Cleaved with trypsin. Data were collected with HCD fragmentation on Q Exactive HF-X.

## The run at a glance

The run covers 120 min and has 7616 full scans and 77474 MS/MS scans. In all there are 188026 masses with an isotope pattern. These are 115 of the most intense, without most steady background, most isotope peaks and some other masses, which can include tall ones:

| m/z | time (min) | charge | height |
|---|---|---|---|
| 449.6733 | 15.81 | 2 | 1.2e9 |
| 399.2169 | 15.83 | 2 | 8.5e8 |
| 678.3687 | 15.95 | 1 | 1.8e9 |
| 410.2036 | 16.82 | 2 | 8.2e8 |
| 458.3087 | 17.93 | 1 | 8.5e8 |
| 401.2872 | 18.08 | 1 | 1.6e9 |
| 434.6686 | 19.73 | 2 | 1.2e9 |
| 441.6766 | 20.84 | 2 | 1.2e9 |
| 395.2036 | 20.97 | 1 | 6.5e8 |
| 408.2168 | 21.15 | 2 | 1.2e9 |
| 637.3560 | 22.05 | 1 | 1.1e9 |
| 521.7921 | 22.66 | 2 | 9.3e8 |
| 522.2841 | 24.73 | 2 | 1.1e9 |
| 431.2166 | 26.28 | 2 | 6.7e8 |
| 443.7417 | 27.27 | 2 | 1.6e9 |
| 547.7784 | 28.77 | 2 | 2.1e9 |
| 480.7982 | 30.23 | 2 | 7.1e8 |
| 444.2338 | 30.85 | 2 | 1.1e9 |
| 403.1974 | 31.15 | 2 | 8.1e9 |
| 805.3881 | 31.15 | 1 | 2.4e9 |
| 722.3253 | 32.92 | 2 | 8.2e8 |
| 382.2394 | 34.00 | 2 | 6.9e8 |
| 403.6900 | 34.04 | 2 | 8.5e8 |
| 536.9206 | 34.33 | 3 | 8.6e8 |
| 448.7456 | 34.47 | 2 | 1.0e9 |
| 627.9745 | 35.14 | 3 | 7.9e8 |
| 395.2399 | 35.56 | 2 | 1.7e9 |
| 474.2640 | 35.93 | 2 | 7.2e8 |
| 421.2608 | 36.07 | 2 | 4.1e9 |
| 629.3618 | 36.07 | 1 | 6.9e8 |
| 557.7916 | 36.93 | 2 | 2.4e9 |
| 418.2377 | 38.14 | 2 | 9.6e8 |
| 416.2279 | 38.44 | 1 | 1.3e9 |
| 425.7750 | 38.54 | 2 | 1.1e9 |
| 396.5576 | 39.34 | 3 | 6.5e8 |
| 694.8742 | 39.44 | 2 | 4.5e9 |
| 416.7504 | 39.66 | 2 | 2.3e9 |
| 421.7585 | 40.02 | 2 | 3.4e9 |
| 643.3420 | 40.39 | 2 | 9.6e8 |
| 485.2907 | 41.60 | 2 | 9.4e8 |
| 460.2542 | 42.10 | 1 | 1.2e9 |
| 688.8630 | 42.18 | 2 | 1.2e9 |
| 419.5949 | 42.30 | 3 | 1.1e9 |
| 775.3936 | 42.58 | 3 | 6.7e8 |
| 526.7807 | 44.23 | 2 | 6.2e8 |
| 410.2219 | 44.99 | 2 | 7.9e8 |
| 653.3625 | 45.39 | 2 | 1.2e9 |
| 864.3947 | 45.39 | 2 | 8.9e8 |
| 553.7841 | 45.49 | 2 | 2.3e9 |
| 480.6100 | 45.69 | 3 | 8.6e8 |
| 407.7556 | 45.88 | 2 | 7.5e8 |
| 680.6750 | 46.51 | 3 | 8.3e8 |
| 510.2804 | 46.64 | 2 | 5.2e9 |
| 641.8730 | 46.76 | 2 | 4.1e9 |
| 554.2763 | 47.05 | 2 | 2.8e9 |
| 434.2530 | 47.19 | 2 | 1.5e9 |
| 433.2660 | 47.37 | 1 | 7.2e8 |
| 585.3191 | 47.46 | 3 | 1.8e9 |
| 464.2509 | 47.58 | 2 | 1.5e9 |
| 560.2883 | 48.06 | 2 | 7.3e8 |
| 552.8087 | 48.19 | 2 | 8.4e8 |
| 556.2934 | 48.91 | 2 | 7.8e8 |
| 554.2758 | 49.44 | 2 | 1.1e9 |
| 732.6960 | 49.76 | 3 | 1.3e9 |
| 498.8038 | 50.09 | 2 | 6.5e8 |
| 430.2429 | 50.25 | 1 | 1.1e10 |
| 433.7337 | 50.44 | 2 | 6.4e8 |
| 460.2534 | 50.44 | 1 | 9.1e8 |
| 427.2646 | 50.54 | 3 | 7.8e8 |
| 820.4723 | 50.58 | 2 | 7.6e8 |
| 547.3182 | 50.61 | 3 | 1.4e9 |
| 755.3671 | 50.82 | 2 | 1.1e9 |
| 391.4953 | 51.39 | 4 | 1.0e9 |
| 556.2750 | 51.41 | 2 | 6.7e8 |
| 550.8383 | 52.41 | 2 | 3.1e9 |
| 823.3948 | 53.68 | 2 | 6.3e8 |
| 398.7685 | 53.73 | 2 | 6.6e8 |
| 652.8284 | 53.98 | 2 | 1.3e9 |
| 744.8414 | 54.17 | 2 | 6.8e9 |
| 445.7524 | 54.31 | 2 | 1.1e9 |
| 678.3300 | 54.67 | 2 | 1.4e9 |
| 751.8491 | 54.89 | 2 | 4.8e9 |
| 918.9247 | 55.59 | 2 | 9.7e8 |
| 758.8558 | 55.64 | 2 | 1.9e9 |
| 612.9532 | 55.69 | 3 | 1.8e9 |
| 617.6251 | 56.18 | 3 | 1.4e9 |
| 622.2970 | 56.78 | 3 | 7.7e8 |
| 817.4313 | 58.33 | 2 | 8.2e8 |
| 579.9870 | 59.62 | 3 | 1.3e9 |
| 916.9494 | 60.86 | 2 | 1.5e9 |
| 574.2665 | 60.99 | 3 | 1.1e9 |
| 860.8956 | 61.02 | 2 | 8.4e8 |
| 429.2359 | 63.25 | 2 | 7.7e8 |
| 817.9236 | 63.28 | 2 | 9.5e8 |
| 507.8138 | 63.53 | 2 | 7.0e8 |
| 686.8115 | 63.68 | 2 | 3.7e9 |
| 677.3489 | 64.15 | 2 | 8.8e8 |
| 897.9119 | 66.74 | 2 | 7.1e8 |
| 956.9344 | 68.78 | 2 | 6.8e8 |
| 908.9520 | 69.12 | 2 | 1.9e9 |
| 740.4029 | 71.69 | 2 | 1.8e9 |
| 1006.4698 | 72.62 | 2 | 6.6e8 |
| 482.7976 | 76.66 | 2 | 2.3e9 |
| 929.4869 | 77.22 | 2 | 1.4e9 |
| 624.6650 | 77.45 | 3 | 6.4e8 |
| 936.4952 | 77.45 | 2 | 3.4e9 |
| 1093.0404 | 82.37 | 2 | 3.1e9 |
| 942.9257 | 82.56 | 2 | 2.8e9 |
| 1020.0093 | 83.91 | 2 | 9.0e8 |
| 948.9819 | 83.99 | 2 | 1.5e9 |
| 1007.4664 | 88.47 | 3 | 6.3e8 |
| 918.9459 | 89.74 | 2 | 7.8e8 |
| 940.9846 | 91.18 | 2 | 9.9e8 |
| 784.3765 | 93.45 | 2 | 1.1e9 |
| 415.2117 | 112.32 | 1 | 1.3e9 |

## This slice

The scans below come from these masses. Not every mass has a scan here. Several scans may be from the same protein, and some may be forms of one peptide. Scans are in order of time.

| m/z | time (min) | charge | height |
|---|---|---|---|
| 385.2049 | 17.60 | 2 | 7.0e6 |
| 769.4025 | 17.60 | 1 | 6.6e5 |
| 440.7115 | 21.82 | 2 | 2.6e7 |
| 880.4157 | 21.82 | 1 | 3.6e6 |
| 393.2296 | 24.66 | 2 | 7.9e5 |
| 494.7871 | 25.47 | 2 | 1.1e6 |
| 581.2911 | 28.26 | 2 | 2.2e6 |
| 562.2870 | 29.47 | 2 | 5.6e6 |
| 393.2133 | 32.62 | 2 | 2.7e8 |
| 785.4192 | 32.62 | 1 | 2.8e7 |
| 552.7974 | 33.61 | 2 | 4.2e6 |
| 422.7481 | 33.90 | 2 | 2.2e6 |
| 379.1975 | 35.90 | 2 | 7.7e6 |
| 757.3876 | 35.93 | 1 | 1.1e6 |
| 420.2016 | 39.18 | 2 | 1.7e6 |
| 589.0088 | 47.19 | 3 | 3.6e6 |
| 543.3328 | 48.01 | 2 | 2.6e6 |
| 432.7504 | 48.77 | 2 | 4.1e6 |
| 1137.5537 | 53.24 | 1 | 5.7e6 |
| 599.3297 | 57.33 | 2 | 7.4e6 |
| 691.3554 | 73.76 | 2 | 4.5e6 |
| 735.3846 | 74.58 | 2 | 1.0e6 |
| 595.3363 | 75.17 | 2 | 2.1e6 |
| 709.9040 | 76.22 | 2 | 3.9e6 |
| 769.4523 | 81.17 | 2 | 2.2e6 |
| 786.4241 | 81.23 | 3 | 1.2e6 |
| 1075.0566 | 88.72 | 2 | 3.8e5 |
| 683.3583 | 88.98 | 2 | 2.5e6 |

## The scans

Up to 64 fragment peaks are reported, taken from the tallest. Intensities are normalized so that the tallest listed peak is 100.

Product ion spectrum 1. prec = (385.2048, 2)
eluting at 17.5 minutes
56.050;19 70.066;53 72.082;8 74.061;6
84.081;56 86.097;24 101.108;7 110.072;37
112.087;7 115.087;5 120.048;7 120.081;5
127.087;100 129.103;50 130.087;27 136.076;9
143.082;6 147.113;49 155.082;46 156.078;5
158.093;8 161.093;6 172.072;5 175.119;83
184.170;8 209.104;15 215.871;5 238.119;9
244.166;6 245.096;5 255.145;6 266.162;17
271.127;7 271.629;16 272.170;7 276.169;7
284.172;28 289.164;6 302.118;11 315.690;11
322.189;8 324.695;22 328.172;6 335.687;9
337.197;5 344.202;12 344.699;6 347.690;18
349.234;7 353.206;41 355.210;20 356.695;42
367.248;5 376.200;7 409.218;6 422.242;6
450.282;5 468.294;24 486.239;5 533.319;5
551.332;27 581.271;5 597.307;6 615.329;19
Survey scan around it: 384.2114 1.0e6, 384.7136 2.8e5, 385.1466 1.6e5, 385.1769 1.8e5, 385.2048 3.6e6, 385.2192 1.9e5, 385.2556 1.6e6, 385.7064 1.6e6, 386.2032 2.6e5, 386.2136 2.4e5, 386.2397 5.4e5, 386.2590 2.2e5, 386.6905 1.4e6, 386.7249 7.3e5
Explained peaks:
* 70.066 = Imm-P
* 84.081 = Imm-K-NH3
* 86.097 = Imm-L/I
* 101.108 = Imm-K
* 110.072 = Imm-H
* 127.087 = a2
* 129.103 = y1-H2O
* 130.087 = y1-NH3
* 147.113 = y1
* 155.082 = b2
* 209.104 = internal AH
* 238.119 = b3-CH4SO
* 245.096 = internal PM[Oxidation]
* 266.162 = y2-H2O
* 284.172 = y2
* 302.118 = b3
* 322.189 = internal LAH
* 324.695 = y6-CH4SO++
* 337.197 = y3-H2O
* 353.206 = parent-CH4SO++
* 355.210 = y3
* 356.695 = y6++
* 376.200 = parent-H2O++
* 422.242 = b5-CH4SO
* 450.282 = y4-H2O
* 468.294 = y4
* 486.239 = b5
* 551.332 = y5-CH4SO
* 615.329 = y5
Proposed sequence: GPM[Oxidation]LAHK (99%)
Protein: Dihydrolipoyl dehydrogenase (GCSL, D8LBF4)

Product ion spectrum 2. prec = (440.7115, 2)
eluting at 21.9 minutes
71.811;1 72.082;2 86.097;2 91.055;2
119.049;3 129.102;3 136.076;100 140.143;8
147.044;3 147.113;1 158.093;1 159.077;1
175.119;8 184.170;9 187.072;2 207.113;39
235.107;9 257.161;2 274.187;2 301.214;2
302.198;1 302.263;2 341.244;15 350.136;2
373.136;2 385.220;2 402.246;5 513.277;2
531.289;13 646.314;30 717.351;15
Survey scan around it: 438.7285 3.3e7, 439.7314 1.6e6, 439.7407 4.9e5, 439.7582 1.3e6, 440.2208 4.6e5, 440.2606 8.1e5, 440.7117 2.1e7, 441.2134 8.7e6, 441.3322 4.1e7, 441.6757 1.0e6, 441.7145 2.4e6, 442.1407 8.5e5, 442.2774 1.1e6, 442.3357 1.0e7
Explained peaks:
* 72.082 = Imm-V
* 136.076 = Imm-Y
* 158.093 = y1-NH3
* 159.077 = internal AD-CO
* 175.119 = y1
* 187.072 = internal AD
* 207.113 = a2
* 235.107 = b2
* 257.161 = y2-NH3
* 274.187 = y2
* 350.136 = b3
* 373.136 = internal DEQ
* 385.220 = y3-NH3
* 402.246 = y3
* 513.277 = y4-H2O
* 531.289 = y4
* 646.314 = y5
* 717.351 = y6
Proposed sequence: YADEQVR (99%)

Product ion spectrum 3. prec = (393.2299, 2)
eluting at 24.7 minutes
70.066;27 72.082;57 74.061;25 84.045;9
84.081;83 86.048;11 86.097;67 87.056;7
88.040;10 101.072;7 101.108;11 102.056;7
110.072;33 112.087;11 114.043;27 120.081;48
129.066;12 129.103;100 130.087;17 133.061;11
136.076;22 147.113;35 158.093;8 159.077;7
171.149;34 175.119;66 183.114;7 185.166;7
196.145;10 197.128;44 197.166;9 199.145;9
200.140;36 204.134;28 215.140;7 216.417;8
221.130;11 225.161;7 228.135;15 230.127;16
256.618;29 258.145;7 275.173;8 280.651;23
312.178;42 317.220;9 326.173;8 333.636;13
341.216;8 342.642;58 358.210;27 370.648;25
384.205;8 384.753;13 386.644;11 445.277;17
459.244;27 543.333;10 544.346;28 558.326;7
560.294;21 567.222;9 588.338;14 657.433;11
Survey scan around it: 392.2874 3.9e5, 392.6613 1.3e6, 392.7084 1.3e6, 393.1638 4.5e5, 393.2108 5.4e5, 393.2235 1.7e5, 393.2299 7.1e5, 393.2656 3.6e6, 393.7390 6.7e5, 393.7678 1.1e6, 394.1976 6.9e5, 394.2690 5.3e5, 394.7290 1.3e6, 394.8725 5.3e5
Explained peaks: none
Proposed sequence: none found

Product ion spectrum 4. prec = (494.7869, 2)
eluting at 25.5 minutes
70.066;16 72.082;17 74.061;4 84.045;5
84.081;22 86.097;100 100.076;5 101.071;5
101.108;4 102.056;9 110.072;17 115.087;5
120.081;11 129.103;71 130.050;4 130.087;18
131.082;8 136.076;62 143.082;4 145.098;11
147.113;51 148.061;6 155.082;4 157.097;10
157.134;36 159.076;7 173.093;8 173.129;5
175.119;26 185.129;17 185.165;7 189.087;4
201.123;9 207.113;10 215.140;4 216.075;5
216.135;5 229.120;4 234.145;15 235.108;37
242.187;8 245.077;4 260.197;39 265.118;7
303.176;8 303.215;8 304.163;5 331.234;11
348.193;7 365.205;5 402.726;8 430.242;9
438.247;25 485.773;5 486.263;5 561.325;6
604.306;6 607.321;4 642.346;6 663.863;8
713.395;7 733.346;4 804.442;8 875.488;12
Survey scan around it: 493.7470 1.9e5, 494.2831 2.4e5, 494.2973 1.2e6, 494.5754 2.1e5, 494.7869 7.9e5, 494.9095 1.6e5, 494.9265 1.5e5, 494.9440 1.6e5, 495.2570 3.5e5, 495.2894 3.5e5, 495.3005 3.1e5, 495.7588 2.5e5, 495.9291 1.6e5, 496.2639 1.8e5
Explained peaks:
* 72.082 = Imm-V
* 84.081 = Imm-K-NH3
* 86.097 = Imm-L/I
* 101.108 = Imm-K
* 129.103 = y1-H2O
* 130.087 = y1-NH3
* 147.113 = y1
* 157.134 = a2
* 185.129 = b2
* 215.140 = y4-NH3++
* 216.135 = y2-H2O
* 234.145 = y2
* 402.726 = y7++
* 438.247 = y8++
* 561.325 = y5
* 642.346 = b6
* 804.442 = y7
* 875.488 = y8
Proposed sequence: IADKDVLSK (99%)

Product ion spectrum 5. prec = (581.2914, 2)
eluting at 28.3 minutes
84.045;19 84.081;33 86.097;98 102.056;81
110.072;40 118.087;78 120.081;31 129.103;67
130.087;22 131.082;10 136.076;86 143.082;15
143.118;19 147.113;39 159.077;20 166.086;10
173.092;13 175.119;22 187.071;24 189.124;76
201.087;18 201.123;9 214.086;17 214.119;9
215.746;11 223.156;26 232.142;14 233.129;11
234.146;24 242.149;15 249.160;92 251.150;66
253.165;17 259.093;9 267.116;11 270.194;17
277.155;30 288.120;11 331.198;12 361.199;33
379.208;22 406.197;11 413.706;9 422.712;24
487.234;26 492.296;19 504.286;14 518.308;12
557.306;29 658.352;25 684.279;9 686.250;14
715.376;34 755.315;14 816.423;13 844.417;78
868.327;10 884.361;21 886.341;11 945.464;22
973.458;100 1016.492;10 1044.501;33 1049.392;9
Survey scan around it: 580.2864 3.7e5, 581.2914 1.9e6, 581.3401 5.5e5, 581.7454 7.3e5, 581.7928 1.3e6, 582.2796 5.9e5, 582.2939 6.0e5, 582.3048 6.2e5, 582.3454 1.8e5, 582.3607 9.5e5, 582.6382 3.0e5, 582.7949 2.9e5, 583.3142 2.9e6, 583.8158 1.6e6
Explained peaks:
* 84.045 = Imm-E-H2O
* 86.097 = Imm-L/I
* 102.056 = Imm-E
* 118.087 = y1
* 189.124 = y2
* 253.165 = b2-NH3
* 270.194 = b2
* 288.120 = internal TGE
* 413.706 = b8-H2O++
* 422.712 = b8++
* 487.234 = b9++
* 557.306 = b5
* 658.352 = b6
* 715.376 = b7
* 816.423 = a8
* 844.417 = b8
* 945.464 = a9
* 973.458 = b9
* 1044.501 = b10
Proposed sequence: IRTGETGEEAV (99%)

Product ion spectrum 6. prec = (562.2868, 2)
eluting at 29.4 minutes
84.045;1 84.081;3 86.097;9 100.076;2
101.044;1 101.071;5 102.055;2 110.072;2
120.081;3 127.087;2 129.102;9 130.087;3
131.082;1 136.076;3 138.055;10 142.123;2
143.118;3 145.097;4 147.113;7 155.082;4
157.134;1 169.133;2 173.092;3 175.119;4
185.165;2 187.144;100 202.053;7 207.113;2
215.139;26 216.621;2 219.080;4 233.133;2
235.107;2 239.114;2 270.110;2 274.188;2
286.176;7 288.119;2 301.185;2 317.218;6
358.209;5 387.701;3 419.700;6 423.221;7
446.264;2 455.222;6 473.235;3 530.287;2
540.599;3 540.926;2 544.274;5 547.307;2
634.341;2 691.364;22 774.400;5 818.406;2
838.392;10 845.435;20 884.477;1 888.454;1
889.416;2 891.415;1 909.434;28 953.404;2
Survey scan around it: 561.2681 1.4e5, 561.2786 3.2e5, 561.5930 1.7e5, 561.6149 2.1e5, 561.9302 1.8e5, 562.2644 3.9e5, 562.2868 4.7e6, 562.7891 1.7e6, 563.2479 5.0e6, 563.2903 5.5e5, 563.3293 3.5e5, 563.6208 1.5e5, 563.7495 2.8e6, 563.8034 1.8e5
Explained peaks:
* 84.045 = Imm-E-H2O
* 84.081 = Imm-K-NH3
* 86.097 = Imm-L/I
* 102.055 = Imm-E
* 129.102 = y1-H2O
* 130.087 = y1-NH3
* 147.113 = y1
* 187.144 = a2
* 215.139 = b2
* 219.080 = internal AM[Oxidation]
* 270.110 = internal TEG-H2O
* 286.176 = b3
* 288.119 = internal TEG
* 317.218 = y3
* 387.701 = y8-CH4SO++
* 419.700 = y8++
* 423.221 = y9-CH4SO++
* 446.264 = y4
* 455.222 = y9++
* 530.287 = y5-NH3
* 547.307 = y5
* 634.341 = y6
* 691.364 = y7
* 774.400 = y8-CH4SO
* 838.392 = y8
* 845.435 = y9-CH4SO
* 891.415 = y9-H2O
* 909.434 = y9
Proposed sequence: TIAM[Oxidation]GSTEGLK (99%)

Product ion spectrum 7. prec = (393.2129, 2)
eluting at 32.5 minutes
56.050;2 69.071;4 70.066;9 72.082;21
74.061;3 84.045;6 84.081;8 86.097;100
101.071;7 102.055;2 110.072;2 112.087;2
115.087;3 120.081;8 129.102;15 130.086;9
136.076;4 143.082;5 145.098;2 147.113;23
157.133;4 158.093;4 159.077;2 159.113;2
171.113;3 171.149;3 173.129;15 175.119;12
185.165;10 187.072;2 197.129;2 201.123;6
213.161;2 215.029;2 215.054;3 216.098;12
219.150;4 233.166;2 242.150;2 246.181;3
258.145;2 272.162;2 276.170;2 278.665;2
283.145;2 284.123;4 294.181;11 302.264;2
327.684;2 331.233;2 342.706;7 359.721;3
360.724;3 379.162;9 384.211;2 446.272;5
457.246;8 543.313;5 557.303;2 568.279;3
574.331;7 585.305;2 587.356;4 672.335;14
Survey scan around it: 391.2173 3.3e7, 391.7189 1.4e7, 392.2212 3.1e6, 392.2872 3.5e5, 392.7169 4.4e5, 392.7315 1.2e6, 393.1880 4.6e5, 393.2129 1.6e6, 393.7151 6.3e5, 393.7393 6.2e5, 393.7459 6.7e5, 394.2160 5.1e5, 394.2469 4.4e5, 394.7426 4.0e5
Explained peaks:
* 74.061 = Imm-T
* 84.081 = Imm-K-NH3
* 86.097 = Imm-L/I
* 120.081 = Imm-F
* 129.102 = y1-H2O
* 130.086 = y1-NH3
* 136.076 = Imm-Y
* 147.113 = y1
* 159.077 = internal GT
* 171.113 = b2
* 216.098 = internal GTG
* 272.162 = b3
* 276.170 = y2-H2O
* 294.181 = y2
* 379.162 = internal GTGY
* 384.211 = parent-H2O++
* 457.246 = y3
* 672.335 = y6
Proposed sequence: LGTGYFK (90%)

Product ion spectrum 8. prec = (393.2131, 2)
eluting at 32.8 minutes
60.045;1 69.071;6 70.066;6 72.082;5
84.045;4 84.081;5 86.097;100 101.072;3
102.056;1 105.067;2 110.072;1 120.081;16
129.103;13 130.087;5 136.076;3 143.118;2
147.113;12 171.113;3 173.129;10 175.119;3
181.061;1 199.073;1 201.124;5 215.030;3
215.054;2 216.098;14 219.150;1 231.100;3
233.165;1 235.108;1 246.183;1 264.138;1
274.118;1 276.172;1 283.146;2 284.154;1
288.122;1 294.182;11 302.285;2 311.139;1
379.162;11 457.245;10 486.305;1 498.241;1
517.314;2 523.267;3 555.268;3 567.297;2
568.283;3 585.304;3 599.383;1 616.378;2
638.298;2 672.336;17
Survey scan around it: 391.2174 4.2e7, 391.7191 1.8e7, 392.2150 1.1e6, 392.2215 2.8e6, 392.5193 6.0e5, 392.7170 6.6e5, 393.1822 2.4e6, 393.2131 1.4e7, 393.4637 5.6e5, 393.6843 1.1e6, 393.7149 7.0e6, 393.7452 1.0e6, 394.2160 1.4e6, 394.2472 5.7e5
The same precursor as scan 7 and at about the same time. Recurring here: that scan's b2, y1, y2, y3 and y6.
Explained peaks:
* 84.081 = Imm-K-NH3
* 86.097 = Imm-L/I
* 120.081 = Imm-F
* 129.103 = y1-H2O
* 130.087 = y1-NH3
* 136.076 = Imm-Y
* 143.118 = a2
* 147.113 = y1
* 171.113 = b2
* 216.098 = internal GTG
* 276.172 = y2-H2O
* 283.146 = internal YF-CO
* 294.182 = y2
* 311.139 = internal YF
* 379.162 = internal GTGY
* 457.245 = y3
* 672.336 = y6
Proposed sequence: LGTGYFK (80%) or something unlisted (20%)

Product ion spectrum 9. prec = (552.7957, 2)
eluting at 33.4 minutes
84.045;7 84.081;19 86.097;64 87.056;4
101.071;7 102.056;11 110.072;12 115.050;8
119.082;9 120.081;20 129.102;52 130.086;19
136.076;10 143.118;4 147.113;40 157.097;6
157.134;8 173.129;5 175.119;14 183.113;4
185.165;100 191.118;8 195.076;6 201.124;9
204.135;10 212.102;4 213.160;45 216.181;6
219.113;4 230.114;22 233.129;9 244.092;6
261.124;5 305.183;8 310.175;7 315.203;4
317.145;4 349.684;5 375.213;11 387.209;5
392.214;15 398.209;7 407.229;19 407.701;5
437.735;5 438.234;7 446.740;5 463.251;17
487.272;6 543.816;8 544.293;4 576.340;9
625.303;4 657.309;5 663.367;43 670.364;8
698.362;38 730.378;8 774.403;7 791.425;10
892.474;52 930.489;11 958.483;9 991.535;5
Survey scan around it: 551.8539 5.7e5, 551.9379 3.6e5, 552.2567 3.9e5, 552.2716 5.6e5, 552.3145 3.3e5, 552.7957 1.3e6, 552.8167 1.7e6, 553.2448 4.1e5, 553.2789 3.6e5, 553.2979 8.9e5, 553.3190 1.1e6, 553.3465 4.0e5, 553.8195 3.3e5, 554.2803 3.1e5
Explained peaks:
* 84.045 = Imm-E-H2O
* 84.081 = Imm-K-NH3
* 102.056 = Imm-E
* 120.081 = Imm-F
* 129.102 = y1-H2O
* 130.086 = y1-NH3
* 136.076 = Imm-Y
* 147.113 = y1
* 191.118 = a2
* 219.113 = b2
* 310.175 = y2
* 349.684 = b6++
* 375.213 = b3
* 398.209 = b7++
* 407.229 = y3
* 670.364 = a6
* 698.362 = b6
* 730.378 = y6
* 930.489 = a8
* 958.483 = b8
Proposed sequence: AFRPPEPYK (99%)
Likely interfering peptide: LVTQSLASTGK/2 at m/z 552.82, with y2 204.135, b2 213.160, y3 305.183, y4 392.214, y5 463.251, y7 663.367, y8 791.425, y9 892.474, y10 991.535

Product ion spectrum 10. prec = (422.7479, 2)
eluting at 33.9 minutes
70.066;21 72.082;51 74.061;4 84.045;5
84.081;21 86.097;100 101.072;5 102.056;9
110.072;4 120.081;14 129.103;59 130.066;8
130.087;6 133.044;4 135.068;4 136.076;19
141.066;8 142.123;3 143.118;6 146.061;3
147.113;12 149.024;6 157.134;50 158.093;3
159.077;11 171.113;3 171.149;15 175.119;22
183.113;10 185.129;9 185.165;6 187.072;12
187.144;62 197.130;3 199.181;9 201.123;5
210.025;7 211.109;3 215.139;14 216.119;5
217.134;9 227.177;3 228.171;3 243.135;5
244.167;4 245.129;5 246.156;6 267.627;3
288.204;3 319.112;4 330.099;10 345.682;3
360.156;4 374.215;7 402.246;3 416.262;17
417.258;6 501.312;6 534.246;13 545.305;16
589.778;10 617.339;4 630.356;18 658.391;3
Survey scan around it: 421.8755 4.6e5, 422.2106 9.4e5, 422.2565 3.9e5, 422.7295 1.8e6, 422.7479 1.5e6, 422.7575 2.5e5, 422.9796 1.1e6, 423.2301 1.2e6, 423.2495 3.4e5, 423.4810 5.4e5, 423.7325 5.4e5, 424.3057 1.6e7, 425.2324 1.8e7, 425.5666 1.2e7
Explained peaks:
* 72.082 = Imm-V
* 74.061 = a1
* 84.045 = Imm-E-H2O
* 86.097 = Imm-L/I
* 101.072 = Imm-Q
* 102.056 = Imm-E
* 158.093 = y1-NH3
* 175.119 = y1
* 187.144 = a2
* 197.130 = b2-H2O
* 215.139 = b2
* 402.246 = y3
* 501.312 = y4
* 630.356 = y5
Proposed sequence: TIEVQVR (65%) or ISVEQIR (5%) or something unlisted (30%)
The evidence is split between these peptides.

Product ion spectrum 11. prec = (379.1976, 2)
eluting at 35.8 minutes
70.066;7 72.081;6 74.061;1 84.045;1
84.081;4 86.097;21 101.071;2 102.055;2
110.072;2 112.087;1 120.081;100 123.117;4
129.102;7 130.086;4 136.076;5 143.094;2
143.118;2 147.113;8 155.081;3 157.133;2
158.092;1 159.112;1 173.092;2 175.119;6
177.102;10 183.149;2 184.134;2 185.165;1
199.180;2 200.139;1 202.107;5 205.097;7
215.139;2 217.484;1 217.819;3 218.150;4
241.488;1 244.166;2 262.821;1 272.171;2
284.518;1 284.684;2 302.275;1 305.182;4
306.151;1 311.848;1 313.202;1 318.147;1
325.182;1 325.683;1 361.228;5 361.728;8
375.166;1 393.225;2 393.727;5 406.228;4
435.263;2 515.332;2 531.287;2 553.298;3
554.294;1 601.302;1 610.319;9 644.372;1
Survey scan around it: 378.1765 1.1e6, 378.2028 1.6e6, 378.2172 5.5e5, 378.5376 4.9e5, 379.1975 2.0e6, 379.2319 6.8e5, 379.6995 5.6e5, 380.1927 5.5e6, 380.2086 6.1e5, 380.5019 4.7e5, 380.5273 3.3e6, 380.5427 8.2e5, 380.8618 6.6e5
Explained peaks:
* 74.061 = Imm-T
* 84.081 = Imm-K-NH3
* 120.081 = Imm-F
* 129.102 = y1-H2O
* 130.086 = y1-NH3
* 147.113 = y1
* 177.102 = a2
* 200.139 = y2-H2O
* 205.097 = b2
* 218.150 = y2
* 305.182 = y3
* 406.228 = y4
* 553.298 = y5
* 610.319 = y6
Proposed sequence: FGFTSAK (99%)

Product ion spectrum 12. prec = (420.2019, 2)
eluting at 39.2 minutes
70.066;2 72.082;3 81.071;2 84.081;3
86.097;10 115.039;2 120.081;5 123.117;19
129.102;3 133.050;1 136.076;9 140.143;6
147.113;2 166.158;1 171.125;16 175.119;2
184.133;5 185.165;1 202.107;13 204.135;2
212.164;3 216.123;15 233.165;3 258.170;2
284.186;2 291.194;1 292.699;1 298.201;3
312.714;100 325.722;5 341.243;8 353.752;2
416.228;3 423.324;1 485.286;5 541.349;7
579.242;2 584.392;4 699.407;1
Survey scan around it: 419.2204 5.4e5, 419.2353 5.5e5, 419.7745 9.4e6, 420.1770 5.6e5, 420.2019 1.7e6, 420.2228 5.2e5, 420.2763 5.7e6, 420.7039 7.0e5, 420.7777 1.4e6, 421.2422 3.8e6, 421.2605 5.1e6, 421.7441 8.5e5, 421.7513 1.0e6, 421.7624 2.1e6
Explained peaks:
* 84.081 = Imm-K-NH3
* 86.097 = Imm-L/I
* 120.081 = Imm-F
* 129.102 = y1-H2O
* 147.113 = y1
* 204.135 = y2
* 233.165 = a2
* 579.242 = y5
Proposed sequence: LFMEDGK (90%)

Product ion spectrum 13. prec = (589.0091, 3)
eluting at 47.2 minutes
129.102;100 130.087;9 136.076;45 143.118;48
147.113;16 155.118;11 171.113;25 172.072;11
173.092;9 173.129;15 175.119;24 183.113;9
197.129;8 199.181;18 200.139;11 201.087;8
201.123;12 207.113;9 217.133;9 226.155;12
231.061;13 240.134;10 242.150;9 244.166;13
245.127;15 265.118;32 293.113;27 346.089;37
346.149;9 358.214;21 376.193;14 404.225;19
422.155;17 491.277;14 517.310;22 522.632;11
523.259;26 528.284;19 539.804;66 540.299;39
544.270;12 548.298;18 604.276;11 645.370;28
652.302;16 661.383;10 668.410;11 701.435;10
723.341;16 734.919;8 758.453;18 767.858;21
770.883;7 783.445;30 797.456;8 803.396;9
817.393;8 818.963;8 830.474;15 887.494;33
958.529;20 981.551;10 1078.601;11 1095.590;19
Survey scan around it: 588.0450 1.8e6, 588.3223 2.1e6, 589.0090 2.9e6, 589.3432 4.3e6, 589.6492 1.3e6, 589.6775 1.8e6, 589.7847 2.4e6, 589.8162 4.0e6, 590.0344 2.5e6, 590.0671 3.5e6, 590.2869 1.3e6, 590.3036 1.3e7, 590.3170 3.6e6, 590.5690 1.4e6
Explained peaks:
* 175.119 = y1
* 183.113 = b2-NH3
* 200.139 = b2
* 522.632 = y13+++
* 548.298 = y9++
* 661.383 = y11++
* 701.435 = y6
* 734.919 = y12++
* 783.445 = y13++
* 818.963 = y14++
* 830.474 = y7
* 958.529 = y8
* 1095.590 = y9
Proposed sequence: KAPFLIHQESNVIIR (99%)
Likely interfering peptide: KAGDVTYADVRGDEGVAEFSNR/4 at m/z 589.79, with y3 376.193, y4 523.259, y5 652.302, y6 723.341

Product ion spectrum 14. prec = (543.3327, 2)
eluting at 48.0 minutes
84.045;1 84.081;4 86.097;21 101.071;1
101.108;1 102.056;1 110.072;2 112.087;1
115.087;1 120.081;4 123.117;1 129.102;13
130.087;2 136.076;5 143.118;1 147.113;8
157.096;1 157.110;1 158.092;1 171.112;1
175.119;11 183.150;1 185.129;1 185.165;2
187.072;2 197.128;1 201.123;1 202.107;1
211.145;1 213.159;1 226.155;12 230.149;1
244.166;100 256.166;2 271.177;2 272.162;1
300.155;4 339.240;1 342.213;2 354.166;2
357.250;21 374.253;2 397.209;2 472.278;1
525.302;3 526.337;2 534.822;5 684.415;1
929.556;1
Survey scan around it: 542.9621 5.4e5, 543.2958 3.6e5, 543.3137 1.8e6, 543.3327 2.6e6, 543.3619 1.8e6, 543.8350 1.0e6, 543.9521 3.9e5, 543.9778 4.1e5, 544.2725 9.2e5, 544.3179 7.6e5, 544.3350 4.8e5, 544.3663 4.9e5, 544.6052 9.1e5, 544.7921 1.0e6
Explained peaks:
* 86.097 = Imm-L/I
* 112.087 = Imm-R-NH3
* 120.081 = Imm-F
* 157.110 = y1-H2O
* 158.092 = y1-NH3
* 175.119 = y1
* 271.177 = y2-NH3
* 342.213 = y6++
* 534.822 = parent-NH3++
* 684.415 = b6
* 929.556 = y8
Proposed sequence: RVFPAINIR (99%)

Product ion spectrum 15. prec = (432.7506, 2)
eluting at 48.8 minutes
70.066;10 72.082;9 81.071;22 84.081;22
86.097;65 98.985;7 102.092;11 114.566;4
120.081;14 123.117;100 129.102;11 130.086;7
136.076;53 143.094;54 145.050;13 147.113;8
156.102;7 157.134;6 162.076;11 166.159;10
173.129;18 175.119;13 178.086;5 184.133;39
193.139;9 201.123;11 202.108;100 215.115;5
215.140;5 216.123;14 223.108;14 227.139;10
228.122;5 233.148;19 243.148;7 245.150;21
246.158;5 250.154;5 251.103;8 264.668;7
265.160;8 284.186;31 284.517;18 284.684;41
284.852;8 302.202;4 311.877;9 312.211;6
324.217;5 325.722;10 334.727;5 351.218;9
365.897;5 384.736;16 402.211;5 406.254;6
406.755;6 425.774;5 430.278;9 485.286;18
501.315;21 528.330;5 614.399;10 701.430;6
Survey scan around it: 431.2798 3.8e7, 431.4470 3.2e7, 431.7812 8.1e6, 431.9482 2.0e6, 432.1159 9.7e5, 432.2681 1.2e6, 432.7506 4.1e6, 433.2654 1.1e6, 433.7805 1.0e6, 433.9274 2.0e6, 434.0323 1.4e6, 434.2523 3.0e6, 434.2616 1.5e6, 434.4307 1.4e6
Explained peaks:
* 86.097 = Imm-L/I
* 136.076 = Imm-Y
* 175.119 = y1
* 223.108 = a2
* 246.158 = y2
* 251.103 = b2
* 351.218 = y7++
* 430.278 = y4
* 501.315 = y5
* 614.399 = y6
* 701.430 = y7
Proposed sequence: YSIAALAR (99%)

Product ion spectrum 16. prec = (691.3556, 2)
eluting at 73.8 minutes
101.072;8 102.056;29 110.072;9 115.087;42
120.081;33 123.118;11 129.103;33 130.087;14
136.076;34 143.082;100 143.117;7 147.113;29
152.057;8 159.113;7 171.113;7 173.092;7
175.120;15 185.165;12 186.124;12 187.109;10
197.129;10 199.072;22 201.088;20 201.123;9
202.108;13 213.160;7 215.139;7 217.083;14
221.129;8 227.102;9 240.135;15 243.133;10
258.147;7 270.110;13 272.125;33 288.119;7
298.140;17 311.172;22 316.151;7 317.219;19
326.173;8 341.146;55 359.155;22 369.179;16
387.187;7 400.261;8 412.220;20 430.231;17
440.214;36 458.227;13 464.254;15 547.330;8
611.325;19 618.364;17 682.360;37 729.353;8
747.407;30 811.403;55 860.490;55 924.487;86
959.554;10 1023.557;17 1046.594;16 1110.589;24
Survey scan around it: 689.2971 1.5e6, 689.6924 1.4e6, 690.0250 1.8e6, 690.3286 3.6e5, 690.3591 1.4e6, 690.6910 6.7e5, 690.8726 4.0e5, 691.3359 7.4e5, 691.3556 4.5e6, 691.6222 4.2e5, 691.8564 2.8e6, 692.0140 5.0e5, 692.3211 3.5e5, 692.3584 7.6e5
Explained peaks:
* 102.056 = Imm-E
* 115.087 = a2
* 120.081 = Imm-F
* 129.103 = y1-H2O
* 130.087 = y1-NH3
* 143.082 = b2
* 143.117 = internal GL-CO
* 147.113 = y1
* 159.113 = internal SV-CO
* 171.113 = internal GL
* 173.092 = internal AE-CO
* 185.165 = internal VI-CO
* 187.109 = internal SV
* 199.072 = internal ES-H2O
* 201.088 = internal AE
* 213.160 = internal VI
* 215.139 = internal IE-CO
* 217.083 = internal ES
* 243.133 = internal IE
* 270.110 = internal AES-H2O
* 272.125 = b3
* 288.119 = internal AES
* 298.140 = internal ESV-H2O
* 316.151 = internal ESV
* 317.219 = y3
* 341.146 = b4-H2O
* 359.155 = b4
* 387.187 = internal AESV
* 430.231 = a5
* 440.214 = b5-H2O
* 458.227 = b5
* 464.254 = y4
* 611.325 = y5
* 618.364 = y6-CH4SO
* 682.360 = y6
* 747.407 = y7-CH4SO
* 811.403 = y7
* 860.490 = y8-CH4SO
* 924.487 = y8
* 959.554 = y9-CH4SO
* 1023.557 = y9
* 1046.594 = y10-CH4SO
* 1110.589 = y10
Proposed sequence: AAESVIEAFM[Oxidation]GLK (85%) or AAESVLEAFM[Oxidation]GLK (10%)
The I/L forms fit the peaks equally well.

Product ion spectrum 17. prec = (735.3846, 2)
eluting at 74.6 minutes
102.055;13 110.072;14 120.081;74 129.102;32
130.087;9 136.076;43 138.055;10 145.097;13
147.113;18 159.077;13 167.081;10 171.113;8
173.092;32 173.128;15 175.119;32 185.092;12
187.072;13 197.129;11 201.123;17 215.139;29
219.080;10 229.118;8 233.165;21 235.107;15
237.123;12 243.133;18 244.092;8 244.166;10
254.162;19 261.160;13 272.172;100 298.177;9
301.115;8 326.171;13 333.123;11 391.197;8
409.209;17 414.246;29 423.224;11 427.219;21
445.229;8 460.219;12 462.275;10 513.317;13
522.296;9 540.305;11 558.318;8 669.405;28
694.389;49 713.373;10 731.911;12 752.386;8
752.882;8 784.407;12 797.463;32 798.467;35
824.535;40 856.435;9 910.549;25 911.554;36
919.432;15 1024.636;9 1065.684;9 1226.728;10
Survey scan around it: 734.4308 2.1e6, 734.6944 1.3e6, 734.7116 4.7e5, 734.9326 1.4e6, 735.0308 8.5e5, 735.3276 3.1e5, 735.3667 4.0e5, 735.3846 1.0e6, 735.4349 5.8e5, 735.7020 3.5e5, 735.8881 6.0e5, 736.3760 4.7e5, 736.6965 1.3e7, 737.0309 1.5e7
Explained peaks:
* 102.055 = Imm-E
* 120.081 = Imm-F
* 175.119 = y1
* 233.165 = a2
* 254.162 = y2-H2O
* 261.160 = b2
* 272.172 = y2
* 326.171 = internal PID
* 423.224 = internal PPID
* 694.389 = y6
Proposed sequence: LFEDTGLPPIDPR (55%) or something unlisted (45%)

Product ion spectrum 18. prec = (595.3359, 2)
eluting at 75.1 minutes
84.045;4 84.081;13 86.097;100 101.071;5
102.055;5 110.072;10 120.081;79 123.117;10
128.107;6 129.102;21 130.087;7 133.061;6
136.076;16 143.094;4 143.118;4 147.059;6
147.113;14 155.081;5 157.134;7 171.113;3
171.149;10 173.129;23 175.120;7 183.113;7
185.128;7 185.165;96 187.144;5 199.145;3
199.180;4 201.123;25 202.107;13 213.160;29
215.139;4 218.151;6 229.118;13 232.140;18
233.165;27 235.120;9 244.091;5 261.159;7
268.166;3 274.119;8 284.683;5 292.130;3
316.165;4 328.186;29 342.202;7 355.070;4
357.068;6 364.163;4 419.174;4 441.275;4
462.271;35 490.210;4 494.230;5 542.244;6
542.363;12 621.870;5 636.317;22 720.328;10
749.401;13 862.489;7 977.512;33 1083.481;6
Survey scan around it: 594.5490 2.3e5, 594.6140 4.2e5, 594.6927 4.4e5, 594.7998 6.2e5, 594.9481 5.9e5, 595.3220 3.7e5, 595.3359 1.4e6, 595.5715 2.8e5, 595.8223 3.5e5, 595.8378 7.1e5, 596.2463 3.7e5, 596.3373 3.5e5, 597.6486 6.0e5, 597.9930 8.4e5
Explained peaks:
* 84.081 = Imm-K-NH3
* 86.097 = Imm-L/I
* 120.081 = Imm-F
* 129.102 = y1-H2O
* 130.087 = y1-NH3
* 147.113 = y1
* 185.165 = a2
* 201.123 = y2-NH3
* 213.160 = b2
* 218.151 = y2
* 229.118 = internal ID
* 316.165 = internal PFA
* 328.186 = b3
* 342.202 = internal IDL
* 419.174 = internal C[Propionamide]PF
* 441.275 = b4
* 462.271 = y4
* 490.210 = internal C[Propionamide]PFA
* 636.317 = y5
* 749.401 = y6
* 862.489 = y7
* 977.512 = y8
Proposed sequence: VIDLIC[Propionamide]PFAK (90%)

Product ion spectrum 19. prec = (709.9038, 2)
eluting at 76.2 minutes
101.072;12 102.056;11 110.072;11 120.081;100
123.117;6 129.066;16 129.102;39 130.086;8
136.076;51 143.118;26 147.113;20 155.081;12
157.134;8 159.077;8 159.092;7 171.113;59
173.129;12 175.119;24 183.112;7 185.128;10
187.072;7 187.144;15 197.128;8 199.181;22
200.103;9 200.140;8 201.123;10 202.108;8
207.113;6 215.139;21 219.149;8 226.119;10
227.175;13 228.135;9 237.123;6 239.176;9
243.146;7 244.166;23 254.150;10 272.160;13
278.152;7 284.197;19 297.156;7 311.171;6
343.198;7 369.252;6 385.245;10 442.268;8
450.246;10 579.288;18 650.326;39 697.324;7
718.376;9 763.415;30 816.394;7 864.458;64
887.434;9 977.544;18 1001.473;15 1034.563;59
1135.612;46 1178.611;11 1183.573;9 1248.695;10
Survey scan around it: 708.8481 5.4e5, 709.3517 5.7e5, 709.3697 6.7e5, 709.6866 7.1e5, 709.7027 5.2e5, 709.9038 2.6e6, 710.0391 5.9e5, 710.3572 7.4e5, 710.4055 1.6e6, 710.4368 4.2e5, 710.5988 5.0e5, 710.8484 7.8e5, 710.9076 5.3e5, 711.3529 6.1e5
Explained peaks:
* 101.072 = Imm-Q
* 102.056 = Imm-E
* 120.081 = Imm-F
* 143.118 = a2
* 157.134 = internal AL-CO
* 159.077 = internal TG
* 171.113 = b2
* 175.119 = y1
* 185.128 = internal AL
* 187.144 = internal LT-CO
* 197.128 = internal LT-H2O
* 215.139 = internal LT
* 254.150 = internal LTG-H2O
* 272.160 = internal LTG
* 284.197 = b3
* 343.198 = internal ALTG
* 385.245 = b4
* 442.268 = b5
* 450.246 = y3
* 579.288 = y4
* 650.326 = y5
* 763.415 = y6
* 864.458 = y7
* 977.544 = y8
* 1034.563 = y9
* 1135.612 = y10
* 1248.695 = y11
Proposed sequence: VALTGLTLAEQFR (99%)

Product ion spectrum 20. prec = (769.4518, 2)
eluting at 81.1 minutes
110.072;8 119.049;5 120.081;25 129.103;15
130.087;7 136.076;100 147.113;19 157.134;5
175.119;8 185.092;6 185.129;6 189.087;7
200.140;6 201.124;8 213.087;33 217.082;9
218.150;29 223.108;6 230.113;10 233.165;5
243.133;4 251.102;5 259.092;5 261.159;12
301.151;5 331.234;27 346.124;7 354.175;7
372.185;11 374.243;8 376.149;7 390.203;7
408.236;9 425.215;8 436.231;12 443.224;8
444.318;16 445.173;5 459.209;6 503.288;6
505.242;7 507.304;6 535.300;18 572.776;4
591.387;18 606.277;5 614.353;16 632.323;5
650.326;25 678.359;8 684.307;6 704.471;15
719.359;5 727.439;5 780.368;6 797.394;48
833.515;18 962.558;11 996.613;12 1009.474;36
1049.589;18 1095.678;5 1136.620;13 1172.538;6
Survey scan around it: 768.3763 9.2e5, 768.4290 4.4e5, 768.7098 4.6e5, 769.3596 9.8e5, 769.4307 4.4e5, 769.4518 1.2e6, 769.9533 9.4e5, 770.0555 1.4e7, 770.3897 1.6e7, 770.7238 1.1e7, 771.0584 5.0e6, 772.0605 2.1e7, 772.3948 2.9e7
Explained peaks:
* 129.103 = y1-H2O
* 130.087 = y1-NH3
* 147.113 = y1
* 230.113 = b3
* 301.151 = b4
* 354.175 = b5-H2O
* 372.185 = b5
* 425.215 = b6-H2O
* 443.224 = b6
* 614.353 = y6
* 727.439 = y7
* 996.613 = y10
* 1095.678 = y11
Proposed sequence: TGAAAAVGLVLPELAGK (90%)
Likely interfering peptide: IANHVDFPDYSSEELFIIAK/3 at m/z 770.06, with b2 185.129, y2 218.150, y3 331.234, b4 436.231, y4 444.318, b5 535.300, y5 591.387, b6 650.326, y6 704.471, b7 797.394, y7 833.515, y8 962.558, b9 1009.474, y9 1049.589, y10 1136.620, b10 1172.538

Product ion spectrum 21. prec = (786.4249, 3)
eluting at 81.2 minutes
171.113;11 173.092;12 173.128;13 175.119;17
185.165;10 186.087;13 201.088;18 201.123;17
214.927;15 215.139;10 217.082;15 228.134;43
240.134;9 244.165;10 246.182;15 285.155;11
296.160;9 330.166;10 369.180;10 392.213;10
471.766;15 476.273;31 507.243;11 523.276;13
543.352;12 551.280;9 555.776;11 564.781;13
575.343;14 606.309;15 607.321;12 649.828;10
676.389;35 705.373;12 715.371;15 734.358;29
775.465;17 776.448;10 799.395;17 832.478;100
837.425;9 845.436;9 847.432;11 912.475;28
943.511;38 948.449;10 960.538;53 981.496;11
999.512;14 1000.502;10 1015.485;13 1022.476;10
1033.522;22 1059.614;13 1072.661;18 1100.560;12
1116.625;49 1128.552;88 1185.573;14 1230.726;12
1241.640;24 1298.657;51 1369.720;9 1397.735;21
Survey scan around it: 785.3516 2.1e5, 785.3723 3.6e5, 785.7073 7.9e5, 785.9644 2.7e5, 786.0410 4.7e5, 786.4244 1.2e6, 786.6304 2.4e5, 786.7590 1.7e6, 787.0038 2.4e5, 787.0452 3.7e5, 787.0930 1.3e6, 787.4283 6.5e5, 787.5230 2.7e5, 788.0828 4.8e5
Explained peaks:
* 171.113 = internal IG
* 173.092 = internal EA-CO
* 186.087 = internal QG
* 201.088 = internal EA
* 201.123 = a2
* 217.082 = internal SE
* 228.134 = internal VQ
* 246.182 = y2
* 285.155 = internal GVQ
* 330.166 = internal LSE
* 471.766 = y9-H2O++
* 476.273 = y4
* 555.776 = b10-H2O++
* 564.781 = b10++
* 575.343 = y5
* 649.828 = b12++
* 676.389 = y6
* 775.465 = y7
* 799.395 = b7
* 832.478 = y8
* 912.475 = b8
* 943.511 = y9-NH3
* 960.538 = y9
* 981.496 = b9-H2O
* 999.512 = b9
* 1059.614 = y10
* 1100.560 = a10
* 1116.625 = y11
* 1128.552 = b10
* 1241.640 = b11
* 1298.657 = b12
* 1397.735 = b13
Proposed sequence: LDDVREALSEIGVQGVTVTEVK (99%)

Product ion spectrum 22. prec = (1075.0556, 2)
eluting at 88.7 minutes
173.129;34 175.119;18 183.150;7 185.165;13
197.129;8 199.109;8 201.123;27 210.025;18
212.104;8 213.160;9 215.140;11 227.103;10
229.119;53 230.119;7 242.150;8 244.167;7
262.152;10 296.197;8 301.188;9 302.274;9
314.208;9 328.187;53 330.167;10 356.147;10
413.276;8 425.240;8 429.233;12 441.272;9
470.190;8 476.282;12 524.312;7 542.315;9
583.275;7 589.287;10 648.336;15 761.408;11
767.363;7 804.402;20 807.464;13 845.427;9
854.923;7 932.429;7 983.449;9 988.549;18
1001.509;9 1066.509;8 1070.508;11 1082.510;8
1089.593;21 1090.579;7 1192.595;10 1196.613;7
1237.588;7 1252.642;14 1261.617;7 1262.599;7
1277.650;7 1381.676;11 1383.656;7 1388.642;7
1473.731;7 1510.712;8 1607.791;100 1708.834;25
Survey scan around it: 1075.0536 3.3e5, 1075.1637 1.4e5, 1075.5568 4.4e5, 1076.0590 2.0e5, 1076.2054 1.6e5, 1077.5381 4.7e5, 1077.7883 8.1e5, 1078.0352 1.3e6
Explained peaks:
* 175.119 = y1
* 185.165 = internal VI-CO
* 197.129 = internal IT-H2O
* 199.109 = internal TP
* 201.123 = a2
* 213.160 = internal VI
* 215.140 = internal IT
* 227.103 = internal PE
* 229.119 = b2
* 262.152 = y2
* 296.197 = internal VIT-H2O
* 314.208 = internal VIT
* 328.187 = b3
* 330.167 = internal DLT
* 356.147 = internal PEE
* 413.276 = a4
* 441.272 = b4
* 476.282 = y4
* 524.312 = b5-H2O
* 542.315 = b5
* 648.336 = y6
* 761.408 = y7
* 804.402 = y15++
* 854.923 = y16++
* 988.549 = y10
* 1089.593 = y11
* 1252.642 = y12
* 1381.676 = y13
* 1510.712 = y14
* 1607.791 = y15
* 1708.834 = y16
Proposed sequence: VEVITPEEYTGGIIGDLTSR (99%)

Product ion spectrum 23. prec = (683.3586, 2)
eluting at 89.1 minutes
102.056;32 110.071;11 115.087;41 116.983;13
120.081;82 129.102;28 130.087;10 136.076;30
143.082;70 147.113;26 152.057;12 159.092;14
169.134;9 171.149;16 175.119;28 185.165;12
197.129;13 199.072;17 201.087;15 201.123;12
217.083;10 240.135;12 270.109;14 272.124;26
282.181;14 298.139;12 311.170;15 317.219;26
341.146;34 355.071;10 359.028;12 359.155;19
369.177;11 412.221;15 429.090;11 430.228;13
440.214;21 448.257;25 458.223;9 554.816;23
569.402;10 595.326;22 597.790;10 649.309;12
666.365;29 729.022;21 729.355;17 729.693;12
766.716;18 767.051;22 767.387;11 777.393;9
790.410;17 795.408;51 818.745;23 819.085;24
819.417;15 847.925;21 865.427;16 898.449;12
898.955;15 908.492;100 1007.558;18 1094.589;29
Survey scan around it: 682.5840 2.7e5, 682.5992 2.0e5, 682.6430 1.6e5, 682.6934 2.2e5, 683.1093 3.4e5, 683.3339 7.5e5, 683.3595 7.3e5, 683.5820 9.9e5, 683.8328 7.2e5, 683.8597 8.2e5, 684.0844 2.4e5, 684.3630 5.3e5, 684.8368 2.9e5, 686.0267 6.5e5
Compared with scan 16, this peptide measures about 15.99 Da lighter. The peaks in common include scan 16's b2, b3, b4, b5, y1 and y3. Moved by the same mass: that scan's y4 to 448.257, y5 to 595.326, y6 to 666.365, y7 to 795.408, y8 to 908.492.
Explained peaks:
* 102.056 = Imm-E
* 115.087 = a2
* 120.081 = Imm-F
* 129.102 = y1-H2O
* 130.087 = y1-NH3
* 143.082 = b2
* 147.113 = y1
* 199.072 = internal ES-H2O
* 201.087 = internal AE
* 217.083 = internal ES
* 272.124 = b3
* 317.219 = y3
* 341.146 = b4-H2O
* 359.155 = b4
* 430.228 = a5
* 440.214 = b5-H2O
* 448.257 = y4
* 458.223 = b5
* 595.326 = y5
* 666.365 = y6
* 777.393 = y7-H2O
* 795.408 = y7
* 908.492 = y8
* 1007.558 = y9
* 1094.589 = y10
Proposed sequence: AAESVIEAFMGLK (85%) or AAESVLEAFMGLK (10%)
The I/L forms fit the peaks equally well.

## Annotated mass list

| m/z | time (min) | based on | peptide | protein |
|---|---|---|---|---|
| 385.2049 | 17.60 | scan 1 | GPM[Oxidation]LAHK | GCSL |
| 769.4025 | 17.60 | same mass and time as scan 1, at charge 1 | GPM[Oxidation]LAHK | GCSL |
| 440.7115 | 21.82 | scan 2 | YADEQVR | - |
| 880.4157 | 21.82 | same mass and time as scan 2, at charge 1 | YADEQVR | - |
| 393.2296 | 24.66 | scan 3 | unassigned | - |
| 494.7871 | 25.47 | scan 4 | IADKDVLSK | - |
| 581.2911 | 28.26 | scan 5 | IRTGETGEEAV | - |
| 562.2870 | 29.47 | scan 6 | TIAM[Oxidation]GSTEGLK | - |
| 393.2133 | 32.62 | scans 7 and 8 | LGTGYFK | - |
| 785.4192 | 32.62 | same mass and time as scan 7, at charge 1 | LGTGYFK | - |
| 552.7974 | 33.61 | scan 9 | AFRPPEPYK | - |
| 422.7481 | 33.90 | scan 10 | TIEVQVR (uncertain) | - |
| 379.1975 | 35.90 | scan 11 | FGFTSAK | - |
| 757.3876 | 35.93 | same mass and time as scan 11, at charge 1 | FGFTSAK | - |
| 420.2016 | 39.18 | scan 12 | LFMEDGK | - |
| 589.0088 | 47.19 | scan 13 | KAPFLIHQESNVIIR | - |
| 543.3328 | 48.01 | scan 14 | RVFPAINIR | - |
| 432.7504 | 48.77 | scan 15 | YSIAALAR | - |
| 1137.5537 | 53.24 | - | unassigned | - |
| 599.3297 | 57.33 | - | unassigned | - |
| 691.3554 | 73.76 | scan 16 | AAESVIEAFM[Oxidation]GLK | - |
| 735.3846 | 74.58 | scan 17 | LFEDTGLPPIDPR (uncertain) | - |
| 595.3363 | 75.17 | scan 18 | VIDLIC[Propionamide]PFAK | - |
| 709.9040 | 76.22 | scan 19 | VALTGLTLAEQFR | - |
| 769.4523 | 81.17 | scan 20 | TGAAAAVGLVLPELAGK | - |
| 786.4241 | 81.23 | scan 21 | LDDVREALSEIGVQGVTVTEVK | - |
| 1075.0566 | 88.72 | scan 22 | VEVITPEEYTGGIIGDLTSR | - |
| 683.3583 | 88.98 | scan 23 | AAESVIEAFMGLK | - |